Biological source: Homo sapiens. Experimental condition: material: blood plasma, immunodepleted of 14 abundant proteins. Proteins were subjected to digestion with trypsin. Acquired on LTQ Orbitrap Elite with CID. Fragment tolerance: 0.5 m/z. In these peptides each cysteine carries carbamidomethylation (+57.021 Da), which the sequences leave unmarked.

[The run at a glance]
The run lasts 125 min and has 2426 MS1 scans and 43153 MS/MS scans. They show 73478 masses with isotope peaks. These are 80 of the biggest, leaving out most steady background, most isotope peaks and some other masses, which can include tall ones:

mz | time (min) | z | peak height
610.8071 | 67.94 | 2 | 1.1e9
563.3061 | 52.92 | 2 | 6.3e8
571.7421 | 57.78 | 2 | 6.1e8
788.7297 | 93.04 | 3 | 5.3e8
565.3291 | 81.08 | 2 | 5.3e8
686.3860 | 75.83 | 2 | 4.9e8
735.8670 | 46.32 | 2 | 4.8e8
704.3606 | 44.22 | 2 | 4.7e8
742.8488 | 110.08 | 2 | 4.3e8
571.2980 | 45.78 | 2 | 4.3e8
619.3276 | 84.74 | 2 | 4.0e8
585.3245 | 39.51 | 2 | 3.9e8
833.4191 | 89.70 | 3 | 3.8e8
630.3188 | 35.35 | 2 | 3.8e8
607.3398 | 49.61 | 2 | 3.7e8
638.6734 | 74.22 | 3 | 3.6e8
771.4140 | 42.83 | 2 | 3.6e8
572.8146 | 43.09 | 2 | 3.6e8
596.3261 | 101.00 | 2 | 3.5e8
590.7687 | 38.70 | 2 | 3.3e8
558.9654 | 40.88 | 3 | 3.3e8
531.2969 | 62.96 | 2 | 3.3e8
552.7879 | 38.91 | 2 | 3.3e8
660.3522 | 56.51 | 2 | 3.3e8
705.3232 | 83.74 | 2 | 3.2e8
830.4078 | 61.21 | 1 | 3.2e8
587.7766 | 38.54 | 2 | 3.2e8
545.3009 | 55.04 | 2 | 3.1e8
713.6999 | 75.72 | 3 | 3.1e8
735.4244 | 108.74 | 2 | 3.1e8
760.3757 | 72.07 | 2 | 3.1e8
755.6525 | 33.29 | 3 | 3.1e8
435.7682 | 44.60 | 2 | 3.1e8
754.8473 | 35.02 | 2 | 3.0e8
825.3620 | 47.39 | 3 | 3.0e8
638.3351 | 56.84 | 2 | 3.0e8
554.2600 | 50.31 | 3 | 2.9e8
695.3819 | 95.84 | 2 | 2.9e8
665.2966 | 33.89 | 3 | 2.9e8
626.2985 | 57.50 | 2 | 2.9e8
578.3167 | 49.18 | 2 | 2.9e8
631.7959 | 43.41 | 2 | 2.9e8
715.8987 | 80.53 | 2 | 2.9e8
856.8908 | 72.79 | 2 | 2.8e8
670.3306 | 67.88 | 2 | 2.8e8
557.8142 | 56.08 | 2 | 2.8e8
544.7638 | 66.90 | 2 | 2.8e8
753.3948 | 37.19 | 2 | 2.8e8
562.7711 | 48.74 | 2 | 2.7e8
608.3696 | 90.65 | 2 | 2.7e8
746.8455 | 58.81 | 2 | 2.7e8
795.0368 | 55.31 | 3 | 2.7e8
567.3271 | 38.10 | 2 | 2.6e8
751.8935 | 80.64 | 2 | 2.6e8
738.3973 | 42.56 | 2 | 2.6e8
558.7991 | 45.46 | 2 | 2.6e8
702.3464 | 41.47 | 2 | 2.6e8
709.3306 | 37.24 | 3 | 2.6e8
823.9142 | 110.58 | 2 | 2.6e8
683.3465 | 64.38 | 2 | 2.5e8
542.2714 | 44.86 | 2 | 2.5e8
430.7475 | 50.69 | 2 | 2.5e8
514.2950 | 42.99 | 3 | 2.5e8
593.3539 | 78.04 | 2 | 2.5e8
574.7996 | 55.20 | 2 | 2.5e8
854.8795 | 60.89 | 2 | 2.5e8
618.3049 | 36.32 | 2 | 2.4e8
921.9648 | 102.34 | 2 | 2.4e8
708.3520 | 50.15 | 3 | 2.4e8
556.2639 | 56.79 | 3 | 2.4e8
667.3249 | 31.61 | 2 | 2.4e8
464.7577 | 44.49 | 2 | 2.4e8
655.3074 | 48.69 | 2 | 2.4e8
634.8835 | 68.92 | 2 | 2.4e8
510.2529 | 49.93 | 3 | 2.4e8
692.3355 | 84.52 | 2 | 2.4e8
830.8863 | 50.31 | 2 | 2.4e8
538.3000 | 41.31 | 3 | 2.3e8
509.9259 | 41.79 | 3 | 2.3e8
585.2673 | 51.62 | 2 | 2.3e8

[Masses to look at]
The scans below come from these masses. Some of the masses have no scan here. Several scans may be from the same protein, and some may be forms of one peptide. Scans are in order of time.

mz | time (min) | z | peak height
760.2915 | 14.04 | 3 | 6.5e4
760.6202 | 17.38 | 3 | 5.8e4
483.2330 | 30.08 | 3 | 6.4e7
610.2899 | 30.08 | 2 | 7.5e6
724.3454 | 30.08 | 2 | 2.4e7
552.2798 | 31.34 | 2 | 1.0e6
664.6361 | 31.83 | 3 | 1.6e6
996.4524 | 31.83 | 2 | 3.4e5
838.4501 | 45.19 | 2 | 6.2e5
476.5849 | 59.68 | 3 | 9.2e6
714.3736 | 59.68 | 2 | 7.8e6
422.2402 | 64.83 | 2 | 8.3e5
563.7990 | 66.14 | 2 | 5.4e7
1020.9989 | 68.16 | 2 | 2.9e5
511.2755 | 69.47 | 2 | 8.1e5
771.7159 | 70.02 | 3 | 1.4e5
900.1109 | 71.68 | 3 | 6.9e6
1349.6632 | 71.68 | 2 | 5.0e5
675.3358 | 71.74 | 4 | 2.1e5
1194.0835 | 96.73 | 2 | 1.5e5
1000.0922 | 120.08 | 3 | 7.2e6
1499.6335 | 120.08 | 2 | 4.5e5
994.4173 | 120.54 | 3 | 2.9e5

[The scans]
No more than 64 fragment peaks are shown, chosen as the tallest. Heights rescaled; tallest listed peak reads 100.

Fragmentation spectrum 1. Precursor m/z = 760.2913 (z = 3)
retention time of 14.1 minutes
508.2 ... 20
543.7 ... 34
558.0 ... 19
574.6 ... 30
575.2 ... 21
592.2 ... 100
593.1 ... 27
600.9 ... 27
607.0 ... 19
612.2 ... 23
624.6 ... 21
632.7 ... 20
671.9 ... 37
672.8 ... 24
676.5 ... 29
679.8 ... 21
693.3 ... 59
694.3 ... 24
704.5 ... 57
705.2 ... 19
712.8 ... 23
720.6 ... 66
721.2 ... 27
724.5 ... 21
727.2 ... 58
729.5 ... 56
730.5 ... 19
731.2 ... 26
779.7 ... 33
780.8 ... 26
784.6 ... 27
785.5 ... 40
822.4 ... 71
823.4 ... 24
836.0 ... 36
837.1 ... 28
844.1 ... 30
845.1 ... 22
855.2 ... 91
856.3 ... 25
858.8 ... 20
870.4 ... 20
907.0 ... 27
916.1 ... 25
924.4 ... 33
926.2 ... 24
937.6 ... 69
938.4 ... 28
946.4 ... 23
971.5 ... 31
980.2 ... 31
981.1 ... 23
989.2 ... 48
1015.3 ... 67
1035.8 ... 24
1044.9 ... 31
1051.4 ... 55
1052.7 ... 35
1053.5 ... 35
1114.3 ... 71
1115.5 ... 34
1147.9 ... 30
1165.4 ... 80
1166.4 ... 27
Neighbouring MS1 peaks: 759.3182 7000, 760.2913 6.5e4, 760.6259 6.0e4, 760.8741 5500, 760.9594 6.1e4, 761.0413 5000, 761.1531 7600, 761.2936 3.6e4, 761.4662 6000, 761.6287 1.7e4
First choice: KCCYDGACVNNDETCEQR
Assignment confidence: 99%
Identified fragments: b8++ = 508.2, b9++ = 558.0, y4-NH3 = 575.2, y4 = 592.2, y4 isotope = 593.1, b4 = 612.2, y10++ = 632.7, b11++ = 671.9, y5 = 693.3, y5 isotope = 694.3, y11++ = 712.8, b5 = 727.2, b12++ = 729.5, y6 = 822.4, y6 isotope = 823.4, b7 = 855.2, b7 isotope = 856.3, y15++ = 916.1, b15++ = 924.4, b16++ = 989.2, b8 = 1015.3, y8 = 1051.4, b9 = 1114.3, b9 isotope = 1115.5, y9 = 1165.4, y9 isotope = 1166.4

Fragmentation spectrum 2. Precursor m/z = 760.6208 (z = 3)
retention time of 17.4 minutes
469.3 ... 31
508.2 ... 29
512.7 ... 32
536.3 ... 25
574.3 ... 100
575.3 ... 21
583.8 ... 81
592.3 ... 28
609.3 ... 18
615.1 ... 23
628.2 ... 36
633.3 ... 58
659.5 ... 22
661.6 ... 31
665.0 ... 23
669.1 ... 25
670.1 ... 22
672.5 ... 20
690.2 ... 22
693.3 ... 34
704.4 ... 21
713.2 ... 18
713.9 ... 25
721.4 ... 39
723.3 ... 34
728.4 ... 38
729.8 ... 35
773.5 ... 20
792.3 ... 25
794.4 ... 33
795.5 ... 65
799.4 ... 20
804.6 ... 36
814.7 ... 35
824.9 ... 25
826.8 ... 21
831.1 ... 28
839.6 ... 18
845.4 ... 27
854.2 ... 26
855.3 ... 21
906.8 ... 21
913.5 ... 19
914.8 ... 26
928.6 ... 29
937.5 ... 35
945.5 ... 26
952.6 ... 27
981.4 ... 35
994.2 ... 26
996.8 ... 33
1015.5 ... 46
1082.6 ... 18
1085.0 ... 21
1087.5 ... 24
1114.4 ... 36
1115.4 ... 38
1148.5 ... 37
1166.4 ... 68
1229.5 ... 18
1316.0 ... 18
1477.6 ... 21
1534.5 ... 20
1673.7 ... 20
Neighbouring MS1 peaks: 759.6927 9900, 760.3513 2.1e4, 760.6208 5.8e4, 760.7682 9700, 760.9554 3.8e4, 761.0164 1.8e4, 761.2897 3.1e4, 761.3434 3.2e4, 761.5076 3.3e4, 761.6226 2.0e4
Relative to scan 1, this peptide measures about 0.99 Da heavier. The peaks in common include scan 1's b8, b8++, b9, b12++, y4, y5 and y11++.
First choice: KCCYDGACVN(deam)NDETCEQR
Assignment confidence: 85%
Runners-up: KCCYDGACVNN(deam)DETCEQR 15%
The fragments leave the site open.
Identified fragments for the leading candidate: y7++ = 469.3, b8++ = 508.2, y9++ = 583.8, y4 = 592.3, b10++ = 615.1, y10++ = 633.3, b11++ = 672.5, y5 = 693.3, y11-H2O++ = 704.4, y11++ = 713.2, b12++ = 729.8, b13++ = 794.4, y7 = 937.5, y16++ = 996.8, b8 = 1015.5, b9 = 1114.4, y9 = 1166.4, b10 = 1229.5

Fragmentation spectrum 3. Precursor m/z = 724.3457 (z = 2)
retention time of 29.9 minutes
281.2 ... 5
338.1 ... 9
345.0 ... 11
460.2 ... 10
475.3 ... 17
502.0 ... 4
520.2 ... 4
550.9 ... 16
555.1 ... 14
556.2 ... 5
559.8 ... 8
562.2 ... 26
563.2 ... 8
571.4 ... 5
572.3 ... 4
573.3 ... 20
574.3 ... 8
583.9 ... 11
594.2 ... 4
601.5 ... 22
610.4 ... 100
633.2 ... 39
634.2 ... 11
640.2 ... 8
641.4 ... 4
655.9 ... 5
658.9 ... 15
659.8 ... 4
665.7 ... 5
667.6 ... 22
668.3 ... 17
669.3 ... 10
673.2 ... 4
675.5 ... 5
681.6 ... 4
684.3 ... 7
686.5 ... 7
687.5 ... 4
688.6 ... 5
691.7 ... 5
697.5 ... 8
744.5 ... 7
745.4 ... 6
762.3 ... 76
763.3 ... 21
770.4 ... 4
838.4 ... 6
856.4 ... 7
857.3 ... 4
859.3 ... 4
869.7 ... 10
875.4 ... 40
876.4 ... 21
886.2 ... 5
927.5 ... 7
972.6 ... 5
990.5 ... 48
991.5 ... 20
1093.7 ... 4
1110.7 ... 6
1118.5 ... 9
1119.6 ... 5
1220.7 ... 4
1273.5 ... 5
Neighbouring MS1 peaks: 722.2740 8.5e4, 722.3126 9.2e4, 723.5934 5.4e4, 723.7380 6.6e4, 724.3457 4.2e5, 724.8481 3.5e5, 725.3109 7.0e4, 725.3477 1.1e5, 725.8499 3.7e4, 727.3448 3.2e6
First choice: IDTQDIEASHYR
Assignment confidence: 99%
Identified fragments: y2 = 338.1, y3 = 475.3, y9-H2O++ = 550.9, b5-H2O = 555.1, y9++ = 559.8, y4 = 562.2, y4 isotope = 563.2, b5 = 573.3, b5 isotope = 574.3, y10-H2O++ = 601.5, y10++ = 610.4, y5 = 633.2, y5 isotope = 634.2, y11-H2O++ = 658.9, b6-H2O or y11++ = 668.3, b6 = 686.5, y6 = 762.3, y6 isotope = 763.3, y7 = 875.4, y7 isotope = 876.4, y8 = 990.5, y8 isotope = 991.5, y9 = 1118.5, y9 isotope = 1119.6, b11 = 1273.5

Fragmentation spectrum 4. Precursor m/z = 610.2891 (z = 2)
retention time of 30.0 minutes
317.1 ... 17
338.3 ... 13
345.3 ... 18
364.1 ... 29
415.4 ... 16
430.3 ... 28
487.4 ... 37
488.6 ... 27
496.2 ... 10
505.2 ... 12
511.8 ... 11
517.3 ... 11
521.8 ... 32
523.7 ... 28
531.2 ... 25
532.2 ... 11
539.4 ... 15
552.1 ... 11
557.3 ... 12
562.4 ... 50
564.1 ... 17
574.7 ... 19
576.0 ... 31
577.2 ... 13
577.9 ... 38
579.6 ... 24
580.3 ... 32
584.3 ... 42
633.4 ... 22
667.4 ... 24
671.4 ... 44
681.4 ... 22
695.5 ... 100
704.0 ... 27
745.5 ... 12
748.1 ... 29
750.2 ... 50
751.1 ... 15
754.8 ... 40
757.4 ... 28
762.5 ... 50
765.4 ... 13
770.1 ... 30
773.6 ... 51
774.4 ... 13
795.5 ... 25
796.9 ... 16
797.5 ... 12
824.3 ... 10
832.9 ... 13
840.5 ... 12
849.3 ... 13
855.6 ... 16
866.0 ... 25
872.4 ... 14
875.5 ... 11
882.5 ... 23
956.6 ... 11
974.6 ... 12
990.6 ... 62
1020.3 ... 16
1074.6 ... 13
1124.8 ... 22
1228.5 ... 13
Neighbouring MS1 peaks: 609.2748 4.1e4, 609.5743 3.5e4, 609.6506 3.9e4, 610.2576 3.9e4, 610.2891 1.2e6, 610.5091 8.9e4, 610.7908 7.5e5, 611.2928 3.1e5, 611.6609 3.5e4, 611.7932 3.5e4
Against scan 3, this peptide measures about 228.11 Da lighter. The two peak together, so the shorter may have broken off the longer in the ion source. Recurring here: scan 3's y2, y4, y5, y6, y7 and y8. Moved by the same mass: that scan's b5 to 345.3 (b3 here).
First choice: TQDIEASHYR
Assignment confidence: 99%
Identified fragments: y2 = 338.3, b3 = 345.3, a4 = 430.3, y4 = 562.4, y5 = 633.4, b7 = 745.5, y6 = 762.5, y7 = 875.5, b8 = 882.5, y8 = 990.6

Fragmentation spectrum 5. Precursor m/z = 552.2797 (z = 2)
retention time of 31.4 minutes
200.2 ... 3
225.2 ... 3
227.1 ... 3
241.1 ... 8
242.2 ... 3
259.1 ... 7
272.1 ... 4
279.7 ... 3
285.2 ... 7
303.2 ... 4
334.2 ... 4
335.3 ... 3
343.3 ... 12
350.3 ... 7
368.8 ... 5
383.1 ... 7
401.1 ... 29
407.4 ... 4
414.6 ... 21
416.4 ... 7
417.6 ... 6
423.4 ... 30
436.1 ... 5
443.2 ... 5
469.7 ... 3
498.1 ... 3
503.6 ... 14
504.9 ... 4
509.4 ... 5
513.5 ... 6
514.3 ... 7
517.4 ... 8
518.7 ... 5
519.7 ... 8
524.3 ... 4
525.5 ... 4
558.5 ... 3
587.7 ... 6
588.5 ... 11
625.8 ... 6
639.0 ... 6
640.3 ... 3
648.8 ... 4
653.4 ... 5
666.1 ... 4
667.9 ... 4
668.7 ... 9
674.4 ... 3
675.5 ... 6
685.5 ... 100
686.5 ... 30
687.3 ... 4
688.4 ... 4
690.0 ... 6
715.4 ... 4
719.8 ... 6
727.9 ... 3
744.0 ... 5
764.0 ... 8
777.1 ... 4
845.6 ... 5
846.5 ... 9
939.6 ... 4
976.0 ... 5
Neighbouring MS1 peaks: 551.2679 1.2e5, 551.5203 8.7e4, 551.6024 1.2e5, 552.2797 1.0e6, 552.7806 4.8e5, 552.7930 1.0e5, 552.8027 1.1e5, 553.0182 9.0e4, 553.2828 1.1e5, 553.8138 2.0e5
First choice: EECPATLRK
Assignment confidence: 99%
Identified fragments: b2-H2O = 241.1, b2 = 259.1, y2 = 303.2, y6++ = 343.3, b3-H2O = 401.1, y7-H2O++ = 414.6, y3 = 416.4, y7++ = 423.4, y4 = 517.4, y5 = 588.5, y6 = 685.5, y6 isotope = 686.5, b6 = 688.4, y7 = 845.6, b8-H2O = 939.6

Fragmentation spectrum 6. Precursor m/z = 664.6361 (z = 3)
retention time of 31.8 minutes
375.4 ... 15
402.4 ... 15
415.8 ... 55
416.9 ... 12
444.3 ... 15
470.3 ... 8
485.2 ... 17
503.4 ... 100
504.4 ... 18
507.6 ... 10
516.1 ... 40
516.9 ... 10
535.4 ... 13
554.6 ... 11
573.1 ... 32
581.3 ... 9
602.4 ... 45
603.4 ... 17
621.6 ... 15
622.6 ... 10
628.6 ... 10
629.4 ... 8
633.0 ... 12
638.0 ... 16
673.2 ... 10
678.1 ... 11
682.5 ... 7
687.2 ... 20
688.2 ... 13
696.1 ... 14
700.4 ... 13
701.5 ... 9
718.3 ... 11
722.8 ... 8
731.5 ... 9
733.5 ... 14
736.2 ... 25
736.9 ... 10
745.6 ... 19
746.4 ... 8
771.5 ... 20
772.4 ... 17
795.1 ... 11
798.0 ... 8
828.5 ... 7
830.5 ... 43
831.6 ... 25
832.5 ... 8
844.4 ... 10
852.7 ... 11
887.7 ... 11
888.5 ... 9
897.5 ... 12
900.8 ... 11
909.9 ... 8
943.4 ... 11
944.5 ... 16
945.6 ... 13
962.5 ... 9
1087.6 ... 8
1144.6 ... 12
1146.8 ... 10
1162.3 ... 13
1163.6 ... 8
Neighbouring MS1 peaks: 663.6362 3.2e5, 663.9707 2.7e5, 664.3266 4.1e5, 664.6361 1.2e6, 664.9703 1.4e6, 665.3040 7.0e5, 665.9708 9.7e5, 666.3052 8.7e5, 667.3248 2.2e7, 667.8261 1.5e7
First choice: EGGKDACAGDSGGPMVTLNR
Assignment confidence: 99%
Identified fragments: y3 = 402.4, y7++ = 415.8, y8++ = 444.3, y4 = 503.4, y4 isotope = 504.4, y10++ or b11-H2O++ = 516.1, y5 = 602.4, y5 isotope = 603.4, y13++ = 638.0, b15++ = 696.1, b7 or y14++ = 718.3, y6 = 733.5, b16++ = 745.6, b9-H2O = 828.5, y7 = 830.5, y7 isotope = 831.6, y8 = 887.7, b10-H2O = 943.4, y9 = 944.5

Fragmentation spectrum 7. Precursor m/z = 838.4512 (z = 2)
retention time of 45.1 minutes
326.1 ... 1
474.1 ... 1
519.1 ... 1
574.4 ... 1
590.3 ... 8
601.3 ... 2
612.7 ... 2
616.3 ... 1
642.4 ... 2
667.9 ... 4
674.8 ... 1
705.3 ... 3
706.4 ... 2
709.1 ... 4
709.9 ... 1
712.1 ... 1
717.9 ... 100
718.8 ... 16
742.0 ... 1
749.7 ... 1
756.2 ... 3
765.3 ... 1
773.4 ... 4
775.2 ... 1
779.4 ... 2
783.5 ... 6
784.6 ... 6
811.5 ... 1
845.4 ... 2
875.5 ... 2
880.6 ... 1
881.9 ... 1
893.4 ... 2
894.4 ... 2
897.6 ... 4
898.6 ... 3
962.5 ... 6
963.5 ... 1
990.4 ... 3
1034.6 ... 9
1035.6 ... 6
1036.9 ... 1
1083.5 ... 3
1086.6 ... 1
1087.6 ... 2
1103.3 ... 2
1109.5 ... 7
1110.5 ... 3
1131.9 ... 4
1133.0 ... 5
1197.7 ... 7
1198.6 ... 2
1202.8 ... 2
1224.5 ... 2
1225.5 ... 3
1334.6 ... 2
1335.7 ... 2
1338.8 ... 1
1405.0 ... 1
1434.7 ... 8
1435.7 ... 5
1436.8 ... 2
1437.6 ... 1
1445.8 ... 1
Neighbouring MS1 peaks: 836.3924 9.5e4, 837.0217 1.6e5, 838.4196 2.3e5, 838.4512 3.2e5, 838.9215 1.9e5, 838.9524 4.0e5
First choice: LEVHYHNPLVIEGR
Assignment confidence: 99%
Identified fragments: y10-H2O++ = 590.3, y11++ = 667.9, b6 = 779.4, y7 = 783.5, y8 = 897.6, a8 = 962.5, b8 = 990.4, y9 = 1034.6, y9 isotope = 1035.6, y10 = 1197.7, y10 isotope = 1198.6

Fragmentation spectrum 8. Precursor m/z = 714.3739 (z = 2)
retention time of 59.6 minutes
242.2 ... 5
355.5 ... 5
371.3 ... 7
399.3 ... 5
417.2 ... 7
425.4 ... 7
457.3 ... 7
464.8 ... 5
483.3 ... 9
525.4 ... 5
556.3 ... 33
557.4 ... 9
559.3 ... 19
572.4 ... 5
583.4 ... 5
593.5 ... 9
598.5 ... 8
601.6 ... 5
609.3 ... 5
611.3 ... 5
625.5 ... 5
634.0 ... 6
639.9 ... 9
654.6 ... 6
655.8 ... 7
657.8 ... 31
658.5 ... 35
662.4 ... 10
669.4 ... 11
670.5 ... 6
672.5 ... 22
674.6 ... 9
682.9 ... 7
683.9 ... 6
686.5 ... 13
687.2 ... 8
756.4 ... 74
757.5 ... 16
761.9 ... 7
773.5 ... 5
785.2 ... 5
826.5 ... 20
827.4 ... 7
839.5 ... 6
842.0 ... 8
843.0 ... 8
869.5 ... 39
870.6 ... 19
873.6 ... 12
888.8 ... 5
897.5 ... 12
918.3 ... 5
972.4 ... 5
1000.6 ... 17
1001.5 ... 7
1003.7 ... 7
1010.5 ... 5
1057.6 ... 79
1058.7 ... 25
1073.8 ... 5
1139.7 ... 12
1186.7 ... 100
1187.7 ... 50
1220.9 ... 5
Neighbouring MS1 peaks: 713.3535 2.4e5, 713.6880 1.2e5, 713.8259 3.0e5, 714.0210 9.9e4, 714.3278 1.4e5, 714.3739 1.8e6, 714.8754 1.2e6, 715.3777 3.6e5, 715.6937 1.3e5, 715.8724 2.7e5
First choice: LKEGMLSIMSYR
Assignment confidence: 99%
Identified fragments: b2 = 242.2, b3 = 371.3, y3 = 425.4, y4 = 556.3, y4 isotope = 557.4, b5 = 559.3, y11++ = 657.8, y5 = 669.4, y5 isotope = 670.5, b6 = 672.5, y6 = 756.4, y6 isotope = 757.5, y7 = 869.5, y7 isotope = 870.6, y8 = 1000.6, y8 isotope = 1001.5, b9 = 1003.7, y9 = 1057.6, y9 isotope = 1058.7, y10 = 1186.7, y10 isotope = 1187.7

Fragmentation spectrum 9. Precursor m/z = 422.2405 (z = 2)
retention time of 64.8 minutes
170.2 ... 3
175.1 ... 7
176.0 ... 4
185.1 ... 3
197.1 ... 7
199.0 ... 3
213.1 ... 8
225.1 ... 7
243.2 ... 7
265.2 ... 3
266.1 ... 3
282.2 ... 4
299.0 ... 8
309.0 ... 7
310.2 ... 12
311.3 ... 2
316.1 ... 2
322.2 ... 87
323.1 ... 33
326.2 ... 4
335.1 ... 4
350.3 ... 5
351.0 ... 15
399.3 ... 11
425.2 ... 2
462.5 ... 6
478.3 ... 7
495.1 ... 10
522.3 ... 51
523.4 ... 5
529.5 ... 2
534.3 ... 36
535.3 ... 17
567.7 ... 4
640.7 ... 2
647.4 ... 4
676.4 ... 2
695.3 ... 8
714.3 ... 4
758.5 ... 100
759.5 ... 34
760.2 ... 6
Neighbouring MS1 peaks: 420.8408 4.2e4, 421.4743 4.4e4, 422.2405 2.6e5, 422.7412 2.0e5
First choice: DPPVLFR
Assignment confidence: 35%
Runners-up: VPPDLFR 35%
Another sequence also explains some of the peaks.
Identified fragments for the leading candidate: y1 = 175.1, a2 = 185.1, b2 = 213.1, a3 = 282.2, b3 = 310.2, y2 = 322.2, b5 = 522.3, b5 isotope = 523.4, y4 = 534.3, y4 isotope = 535.3

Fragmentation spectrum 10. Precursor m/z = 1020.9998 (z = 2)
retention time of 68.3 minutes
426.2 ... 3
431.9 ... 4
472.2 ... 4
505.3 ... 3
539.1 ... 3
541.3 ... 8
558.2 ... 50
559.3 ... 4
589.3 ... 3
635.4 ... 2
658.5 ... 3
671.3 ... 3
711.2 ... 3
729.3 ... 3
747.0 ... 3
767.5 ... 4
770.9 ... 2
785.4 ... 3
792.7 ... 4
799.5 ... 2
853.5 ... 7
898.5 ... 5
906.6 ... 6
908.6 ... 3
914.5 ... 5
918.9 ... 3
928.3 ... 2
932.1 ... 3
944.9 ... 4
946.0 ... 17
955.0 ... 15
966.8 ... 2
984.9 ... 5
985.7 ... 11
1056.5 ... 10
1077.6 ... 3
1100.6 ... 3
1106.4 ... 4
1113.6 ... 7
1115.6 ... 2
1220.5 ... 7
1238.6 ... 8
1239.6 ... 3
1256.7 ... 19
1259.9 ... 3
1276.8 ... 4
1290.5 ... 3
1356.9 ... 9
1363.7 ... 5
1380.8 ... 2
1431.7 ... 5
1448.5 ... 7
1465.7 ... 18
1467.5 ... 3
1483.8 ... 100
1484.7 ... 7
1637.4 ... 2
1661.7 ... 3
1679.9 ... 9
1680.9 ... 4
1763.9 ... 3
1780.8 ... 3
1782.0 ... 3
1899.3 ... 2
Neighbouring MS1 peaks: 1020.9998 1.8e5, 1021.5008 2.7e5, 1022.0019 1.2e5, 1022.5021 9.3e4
First choice: EKFSDASYQSINIPVTQN
Assignment confidence: 99%
Identified fragments: y5-NH3 = 541.3, y5 = 558.2, y5 isotope = 559.3, b5-H2O = 589.3, y6 = 671.3, y7-H2O = 767.5, y7 = 785.4, y8 = 898.5, b8 = 928.3, b17-H2O++ = 946.0, b17++ = 955.0, y9 = 985.7, b9 = 1056.5, y10 = 1113.6, a10 = 1115.6, b11-H2O = 1238.6, b11 = 1256.7, y11 = 1276.8, y12 = 1363.7, b13-H2O = 1465.7, b13 = 1483.8, b13 isotope = 1484.7, b15-H2O = 1661.7, b15 = 1679.9, b15 isotope = 1680.9, b16-NH3 = 1763.9, b16 = 1780.8

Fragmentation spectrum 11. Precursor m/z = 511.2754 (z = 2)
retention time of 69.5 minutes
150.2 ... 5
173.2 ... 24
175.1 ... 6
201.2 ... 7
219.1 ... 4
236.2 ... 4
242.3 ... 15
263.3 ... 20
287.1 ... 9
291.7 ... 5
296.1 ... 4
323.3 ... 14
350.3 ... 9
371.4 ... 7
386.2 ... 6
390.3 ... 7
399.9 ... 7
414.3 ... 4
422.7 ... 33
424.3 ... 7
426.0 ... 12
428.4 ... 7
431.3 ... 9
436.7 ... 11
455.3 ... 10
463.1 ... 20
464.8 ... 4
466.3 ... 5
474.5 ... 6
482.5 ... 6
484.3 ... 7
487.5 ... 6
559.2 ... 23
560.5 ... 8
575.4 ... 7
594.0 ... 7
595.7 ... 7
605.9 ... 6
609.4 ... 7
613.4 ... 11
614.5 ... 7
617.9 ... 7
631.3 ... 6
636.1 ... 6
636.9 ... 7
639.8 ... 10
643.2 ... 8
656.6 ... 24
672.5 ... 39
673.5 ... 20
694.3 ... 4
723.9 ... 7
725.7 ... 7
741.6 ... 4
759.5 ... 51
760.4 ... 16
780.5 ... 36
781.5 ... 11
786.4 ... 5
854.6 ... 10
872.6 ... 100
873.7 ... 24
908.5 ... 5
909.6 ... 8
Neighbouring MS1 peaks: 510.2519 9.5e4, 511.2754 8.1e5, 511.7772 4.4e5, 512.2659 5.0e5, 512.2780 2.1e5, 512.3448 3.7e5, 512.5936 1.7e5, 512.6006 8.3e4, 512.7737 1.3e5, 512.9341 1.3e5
Compared with scan 8, this peptide measures about 406.20 Da lighter. Recurring here: scan 8's b2, b3 and b6. Shifted by that mass: that scan's y4 to 150.2 (y1 here), y5 to 263.3 (y2 here), y6 to 350.3 (y3 here), y10 to 780.5 (y7 here).
First choice: LKEGMLSIM
Assignment confidence: 99%
Identified fragments: y1 = 150.2, b2 = 242.3, y2 = 263.3, y3 = 350.3, b3 = 371.4, b4 = 428.4, b6 = 672.5, b6 isotope = 673.5, b7-H2O = 741.6, b7 = 759.5, b7 isotope = 760.4, y7 = 780.5, y7 isotope = 781.5, b8-H2O = 854.6, b8 = 872.6, b8 isotope = 873.7, y8 = 908.5

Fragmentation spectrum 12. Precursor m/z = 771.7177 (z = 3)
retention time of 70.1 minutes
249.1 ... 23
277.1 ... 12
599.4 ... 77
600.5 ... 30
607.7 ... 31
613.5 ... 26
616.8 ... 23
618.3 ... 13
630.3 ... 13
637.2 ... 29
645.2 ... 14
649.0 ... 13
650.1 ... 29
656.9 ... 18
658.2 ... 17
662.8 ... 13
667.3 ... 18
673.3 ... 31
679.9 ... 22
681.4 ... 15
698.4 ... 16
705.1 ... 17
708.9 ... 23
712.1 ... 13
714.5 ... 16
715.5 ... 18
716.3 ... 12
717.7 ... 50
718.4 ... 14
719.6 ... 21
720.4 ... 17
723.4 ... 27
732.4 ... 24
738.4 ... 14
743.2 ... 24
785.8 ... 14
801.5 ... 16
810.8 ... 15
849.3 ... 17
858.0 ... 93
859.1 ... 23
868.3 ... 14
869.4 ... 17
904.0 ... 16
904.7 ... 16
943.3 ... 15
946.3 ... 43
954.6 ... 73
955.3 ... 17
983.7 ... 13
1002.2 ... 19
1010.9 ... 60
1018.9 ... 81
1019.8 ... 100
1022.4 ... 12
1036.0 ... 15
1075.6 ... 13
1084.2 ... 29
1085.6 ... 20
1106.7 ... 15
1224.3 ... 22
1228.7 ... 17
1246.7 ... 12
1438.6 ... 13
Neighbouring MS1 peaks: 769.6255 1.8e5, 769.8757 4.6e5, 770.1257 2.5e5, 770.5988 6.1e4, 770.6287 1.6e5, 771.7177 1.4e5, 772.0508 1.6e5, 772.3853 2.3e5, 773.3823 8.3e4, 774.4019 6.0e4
First choice: YLETGNHWNIFHSDPLIEK
Assignment confidence: 99%
Identified fragments: a2 = 249.1, b2 = 277.1, y5 = 599.4, y5 isotope = 600.5, y11++ = 656.9, y6 = 714.5, y18+++ = 717.7, y7 = 801.5, b14++ = 858.0, y15++ = 904.0, y16++ = 954.6, y17++ = 1018.9, b17++ = 1019.8, b18++ = 1084.2, y9 = 1085.6, b10 = 1228.7

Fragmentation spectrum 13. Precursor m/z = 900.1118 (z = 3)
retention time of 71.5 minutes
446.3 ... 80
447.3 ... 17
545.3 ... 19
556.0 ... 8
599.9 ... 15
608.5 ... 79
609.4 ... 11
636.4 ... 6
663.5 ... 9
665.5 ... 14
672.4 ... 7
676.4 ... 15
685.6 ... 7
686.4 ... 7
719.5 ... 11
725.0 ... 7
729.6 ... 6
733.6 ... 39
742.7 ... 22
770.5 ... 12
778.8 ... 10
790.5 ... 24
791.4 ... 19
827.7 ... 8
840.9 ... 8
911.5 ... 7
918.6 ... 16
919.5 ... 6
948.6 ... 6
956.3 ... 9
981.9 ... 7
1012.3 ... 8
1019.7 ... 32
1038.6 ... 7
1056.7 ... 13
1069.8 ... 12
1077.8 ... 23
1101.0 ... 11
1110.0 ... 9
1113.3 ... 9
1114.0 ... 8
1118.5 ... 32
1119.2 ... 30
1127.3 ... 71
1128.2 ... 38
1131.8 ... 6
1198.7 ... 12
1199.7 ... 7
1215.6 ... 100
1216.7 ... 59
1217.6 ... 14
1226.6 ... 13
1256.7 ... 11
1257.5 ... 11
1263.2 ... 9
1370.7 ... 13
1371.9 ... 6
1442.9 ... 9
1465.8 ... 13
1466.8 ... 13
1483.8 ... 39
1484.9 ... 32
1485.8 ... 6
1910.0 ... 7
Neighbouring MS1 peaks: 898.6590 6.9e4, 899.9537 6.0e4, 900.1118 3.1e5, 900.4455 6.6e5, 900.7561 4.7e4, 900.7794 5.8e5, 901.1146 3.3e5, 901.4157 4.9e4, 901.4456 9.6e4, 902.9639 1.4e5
Against scan 10, the neutral mass is about 657.33 Da heavier. Shared peaks include that scan's b11 and b13. Shifted by that mass: scan 10's y5 to 1215.6 (y11 here).
First choice: EKFSDASYQSINIPVTQNMVPSSR
Assignment confidence: 99%
Identified fragments: y4 = 446.3, y4 isotope = 447.3, y5 = 545.3, y11++ = 608.5, y6 = 676.4, b13-H2O++ = 733.6, b13++ = 742.7, y14++ = 778.8, y7 = 790.5, b15++ = 840.9, b8-NH3 = 911.5, y8 = 918.6, y8 isotope = 919.5, b18++ = 1012.3, y9 = 1019.7, b9-H2O = 1038.6, b19++ = 1077.8, y10 = 1118.5, b20++ = 1127.3, y11-NH3 = 1198.7, y11-NH3 isotope = 1199.7, y11 = 1215.6, y11 isotope = 1216.7, b11 = 1256.7, b12 = 1370.7, b12 isotope = 1371.9, b13-H2O = 1465.8, b13 = 1483.8, b13 isotope = 1484.9

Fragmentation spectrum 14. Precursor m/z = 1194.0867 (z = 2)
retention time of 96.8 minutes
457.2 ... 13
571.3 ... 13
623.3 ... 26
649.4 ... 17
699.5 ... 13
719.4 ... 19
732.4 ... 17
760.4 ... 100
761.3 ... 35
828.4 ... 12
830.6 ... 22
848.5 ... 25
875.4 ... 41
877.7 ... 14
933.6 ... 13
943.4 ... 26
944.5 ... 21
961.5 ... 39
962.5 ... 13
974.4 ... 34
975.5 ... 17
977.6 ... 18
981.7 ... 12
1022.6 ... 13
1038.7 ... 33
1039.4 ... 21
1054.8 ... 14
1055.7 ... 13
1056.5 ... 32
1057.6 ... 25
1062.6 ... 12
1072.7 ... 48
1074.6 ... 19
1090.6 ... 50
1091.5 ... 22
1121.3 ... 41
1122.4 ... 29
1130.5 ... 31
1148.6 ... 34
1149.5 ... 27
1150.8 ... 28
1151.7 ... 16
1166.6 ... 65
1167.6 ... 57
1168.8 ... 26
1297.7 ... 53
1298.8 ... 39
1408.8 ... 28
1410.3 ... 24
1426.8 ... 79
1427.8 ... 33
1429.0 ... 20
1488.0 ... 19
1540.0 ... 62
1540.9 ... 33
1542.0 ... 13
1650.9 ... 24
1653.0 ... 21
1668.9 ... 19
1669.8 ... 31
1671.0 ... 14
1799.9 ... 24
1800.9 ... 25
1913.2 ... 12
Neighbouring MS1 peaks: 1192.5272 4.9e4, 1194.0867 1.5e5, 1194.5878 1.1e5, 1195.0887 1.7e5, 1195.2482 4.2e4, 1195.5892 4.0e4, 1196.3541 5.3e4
First choice: FPETLMEIEIPIVDHSTCQK
Assignment confidence: 99%
Identified fragments: b4-H2O = 457.2, b5-NH3 = 571.3, y5 = 623.3, y11++ = 649.4, b6 = 719.4, y6 = 760.4, y6 isotope = 761.3, b7 = 848.5, y7 = 875.4, a8 = 933.6, b8-H2O = 943.4, b8 = 961.5, b8 isotope = 962.5, y8 = 974.4, y8 isotope = 975.5, a9 = 1062.6, b9 = 1090.6, b9 isotope = 1091.5, y11 = 1297.7, y11 isotope = 1298.8, y12-H2O = 1408.8, y12 = 1426.8, y12 isotope = 1427.8, y13 = 1540.0, y13 isotope = 1540.9, y14-H2O = 1650.9, y14 = 1668.9, y15 = 1799.9, y15 isotope = 1800.9

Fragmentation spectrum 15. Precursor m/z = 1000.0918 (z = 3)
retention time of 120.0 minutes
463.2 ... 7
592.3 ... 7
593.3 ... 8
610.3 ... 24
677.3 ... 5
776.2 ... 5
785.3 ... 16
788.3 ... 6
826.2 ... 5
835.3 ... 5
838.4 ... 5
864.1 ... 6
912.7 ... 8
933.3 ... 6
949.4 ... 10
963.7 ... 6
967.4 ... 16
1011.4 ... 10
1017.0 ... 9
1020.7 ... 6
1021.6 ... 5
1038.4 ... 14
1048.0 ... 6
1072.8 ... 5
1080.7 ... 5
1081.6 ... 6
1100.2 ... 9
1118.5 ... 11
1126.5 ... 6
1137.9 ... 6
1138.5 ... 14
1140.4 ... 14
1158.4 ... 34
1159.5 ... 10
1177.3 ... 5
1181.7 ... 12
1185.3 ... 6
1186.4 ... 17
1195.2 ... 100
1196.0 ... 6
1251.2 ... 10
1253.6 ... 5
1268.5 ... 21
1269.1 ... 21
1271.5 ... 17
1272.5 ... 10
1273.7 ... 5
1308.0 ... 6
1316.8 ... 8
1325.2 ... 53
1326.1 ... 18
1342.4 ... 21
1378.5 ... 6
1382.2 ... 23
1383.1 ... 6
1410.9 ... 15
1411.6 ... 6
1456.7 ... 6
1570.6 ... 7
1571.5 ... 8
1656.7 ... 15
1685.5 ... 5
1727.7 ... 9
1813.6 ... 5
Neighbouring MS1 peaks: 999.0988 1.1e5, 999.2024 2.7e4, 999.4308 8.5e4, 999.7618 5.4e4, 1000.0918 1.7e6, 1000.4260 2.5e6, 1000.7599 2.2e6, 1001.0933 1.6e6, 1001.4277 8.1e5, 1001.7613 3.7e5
First choice: DTTCSSCQAFLANLDEFAEDIFLNGC
Assignment confidence: 90%
Identified fragments: y4 = 463.2, y5-NH3 = 593.3, y5 = 610.3, b14-H2O++ = 776.2, b14++ = 785.3, y7 = 838.4, y8-H2O = 949.4, y8 = 967.4, b9 = 1011.4, y9 = 1038.4, b20++ = 1138.5, b10-H2O = 1140.4, b10 = 1158.4, b10 isotope = 1159.5, b21++ = 1195.2, b22++ = 1268.5, b11 = 1271.5, b11 isotope = 1272.5, b23++ = 1325.2, b12 = 1342.4, b24++ = 1382.2, b25++ = 1410.9, y12-H2O = 1411.6, b13 = 1456.7, y14 = 1656.7, y15 = 1727.7, b16 = 1813.6

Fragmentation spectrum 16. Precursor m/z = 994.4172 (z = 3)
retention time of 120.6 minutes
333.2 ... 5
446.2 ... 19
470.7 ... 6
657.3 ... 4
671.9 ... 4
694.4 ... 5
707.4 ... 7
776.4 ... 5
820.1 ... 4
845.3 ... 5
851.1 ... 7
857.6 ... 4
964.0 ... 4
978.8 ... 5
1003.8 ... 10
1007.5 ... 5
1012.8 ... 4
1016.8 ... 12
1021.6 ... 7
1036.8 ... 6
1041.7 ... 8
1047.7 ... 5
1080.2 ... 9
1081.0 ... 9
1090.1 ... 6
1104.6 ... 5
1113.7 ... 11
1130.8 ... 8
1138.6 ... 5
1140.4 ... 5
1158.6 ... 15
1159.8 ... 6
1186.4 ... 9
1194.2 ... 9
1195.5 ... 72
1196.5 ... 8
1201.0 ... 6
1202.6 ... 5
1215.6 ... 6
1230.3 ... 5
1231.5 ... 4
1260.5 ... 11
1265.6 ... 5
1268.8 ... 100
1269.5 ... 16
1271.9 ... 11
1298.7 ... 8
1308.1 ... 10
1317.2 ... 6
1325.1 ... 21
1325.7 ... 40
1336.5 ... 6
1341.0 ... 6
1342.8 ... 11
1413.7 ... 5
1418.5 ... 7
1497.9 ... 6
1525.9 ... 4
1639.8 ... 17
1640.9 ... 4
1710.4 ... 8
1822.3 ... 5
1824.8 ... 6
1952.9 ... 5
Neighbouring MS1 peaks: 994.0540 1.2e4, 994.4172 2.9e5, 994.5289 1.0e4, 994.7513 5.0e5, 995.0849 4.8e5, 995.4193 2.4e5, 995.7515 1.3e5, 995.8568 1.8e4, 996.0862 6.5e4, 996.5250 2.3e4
First choice: DTTCSSCQAFLANLDEFAEDIFLN(-nh3)GC
Assignment confidence: 40%
Identified fragments: y3 = 333.2, y4 = 446.2, b14-H2O++ = 776.4, b18-H2O++ = 1007.5, b18++ = 1016.8, y9 = 1021.6, b20++ = 1138.6, b10 = 1158.6, b21-H2O++ = 1186.4, b22++ = 1268.8, b11 = 1271.9, b23++ = 1325.1, b12 = 1342.8, y13 = 1525.9, y14 = 1639.8, y14 isotope = 1640.9

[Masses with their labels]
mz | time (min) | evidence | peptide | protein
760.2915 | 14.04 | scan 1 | KCCYDGACVNNDETCEQR | C5
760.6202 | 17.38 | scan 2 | KCCYDGACVN(deam)NDETCEQR (site uncertain) | C5
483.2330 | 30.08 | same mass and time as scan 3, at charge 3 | IDTQDIEASHYR | C5
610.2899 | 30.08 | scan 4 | TQDIEASHYR | C5
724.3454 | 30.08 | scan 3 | IDTQDIEASHYR | C5
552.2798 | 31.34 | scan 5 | EECPATLRK | AZGP1
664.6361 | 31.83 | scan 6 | EGGKDACAGDSGGPMVTLNR | MASP1
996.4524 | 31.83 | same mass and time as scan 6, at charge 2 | EGGKDACAGDSGGPMVTLNR | MASP1
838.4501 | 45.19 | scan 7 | LEVHYHNPLVIEGR | DBH
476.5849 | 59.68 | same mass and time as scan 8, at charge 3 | LKEGMLSIMSYR | C5
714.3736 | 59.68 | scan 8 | LKEGMLSIMSYR | C5
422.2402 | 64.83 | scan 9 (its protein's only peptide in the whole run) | DPPVLFR (only a guess) | ZNF688, if the peptide is right (rests on one peptide)
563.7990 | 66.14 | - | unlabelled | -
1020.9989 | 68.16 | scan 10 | EKFSDASYQSINIPVTQN | C5
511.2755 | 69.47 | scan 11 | LKEGMLSIM | C5
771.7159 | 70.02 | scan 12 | YLETGNHWNIFHSDPLIEK | C5
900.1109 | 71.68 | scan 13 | EKFSDASYQSINIPVTQNMVPSSR | C5
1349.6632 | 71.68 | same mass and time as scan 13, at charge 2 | EKFSDASYQSINIPVTQNMVPSSR | C5
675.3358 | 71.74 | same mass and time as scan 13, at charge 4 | EKFSDASYQSINIPVTQNMVPSSR | C5
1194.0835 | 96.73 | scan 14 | FPETLMEIEIPIVDHSTCQK | MASP1
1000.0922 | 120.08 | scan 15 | DTTCSSCQAFLANLDEFAEDIFLNGC | C5
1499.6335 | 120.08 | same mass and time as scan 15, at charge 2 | DTTCSSCQAFLANLDEFAEDIFLNGC | C5
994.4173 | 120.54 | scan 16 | DTTCSSCQAFLANLDEFAEDIFLN(-nh3)GC (only a guess) | C5, if the peptide is right

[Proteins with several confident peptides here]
- Scans 1, 2, 3, 4, 8, 10, 11, 12, 13 and 15: 9 peptides of Complement C5 (C5, P01031). These scans cover residues 516-539, 697-714, 1024-1042, 1049-1060, 1381-1392 and 1651-1676 of its 1676 residues. Scan 16 may belong here too.
- Scans 6 and 14: 2 peptides of Mannan-binding lectin serine protease 1 (MASP1, P48740). These scans cover residues 597-616 and 636-655 of its 699 residues.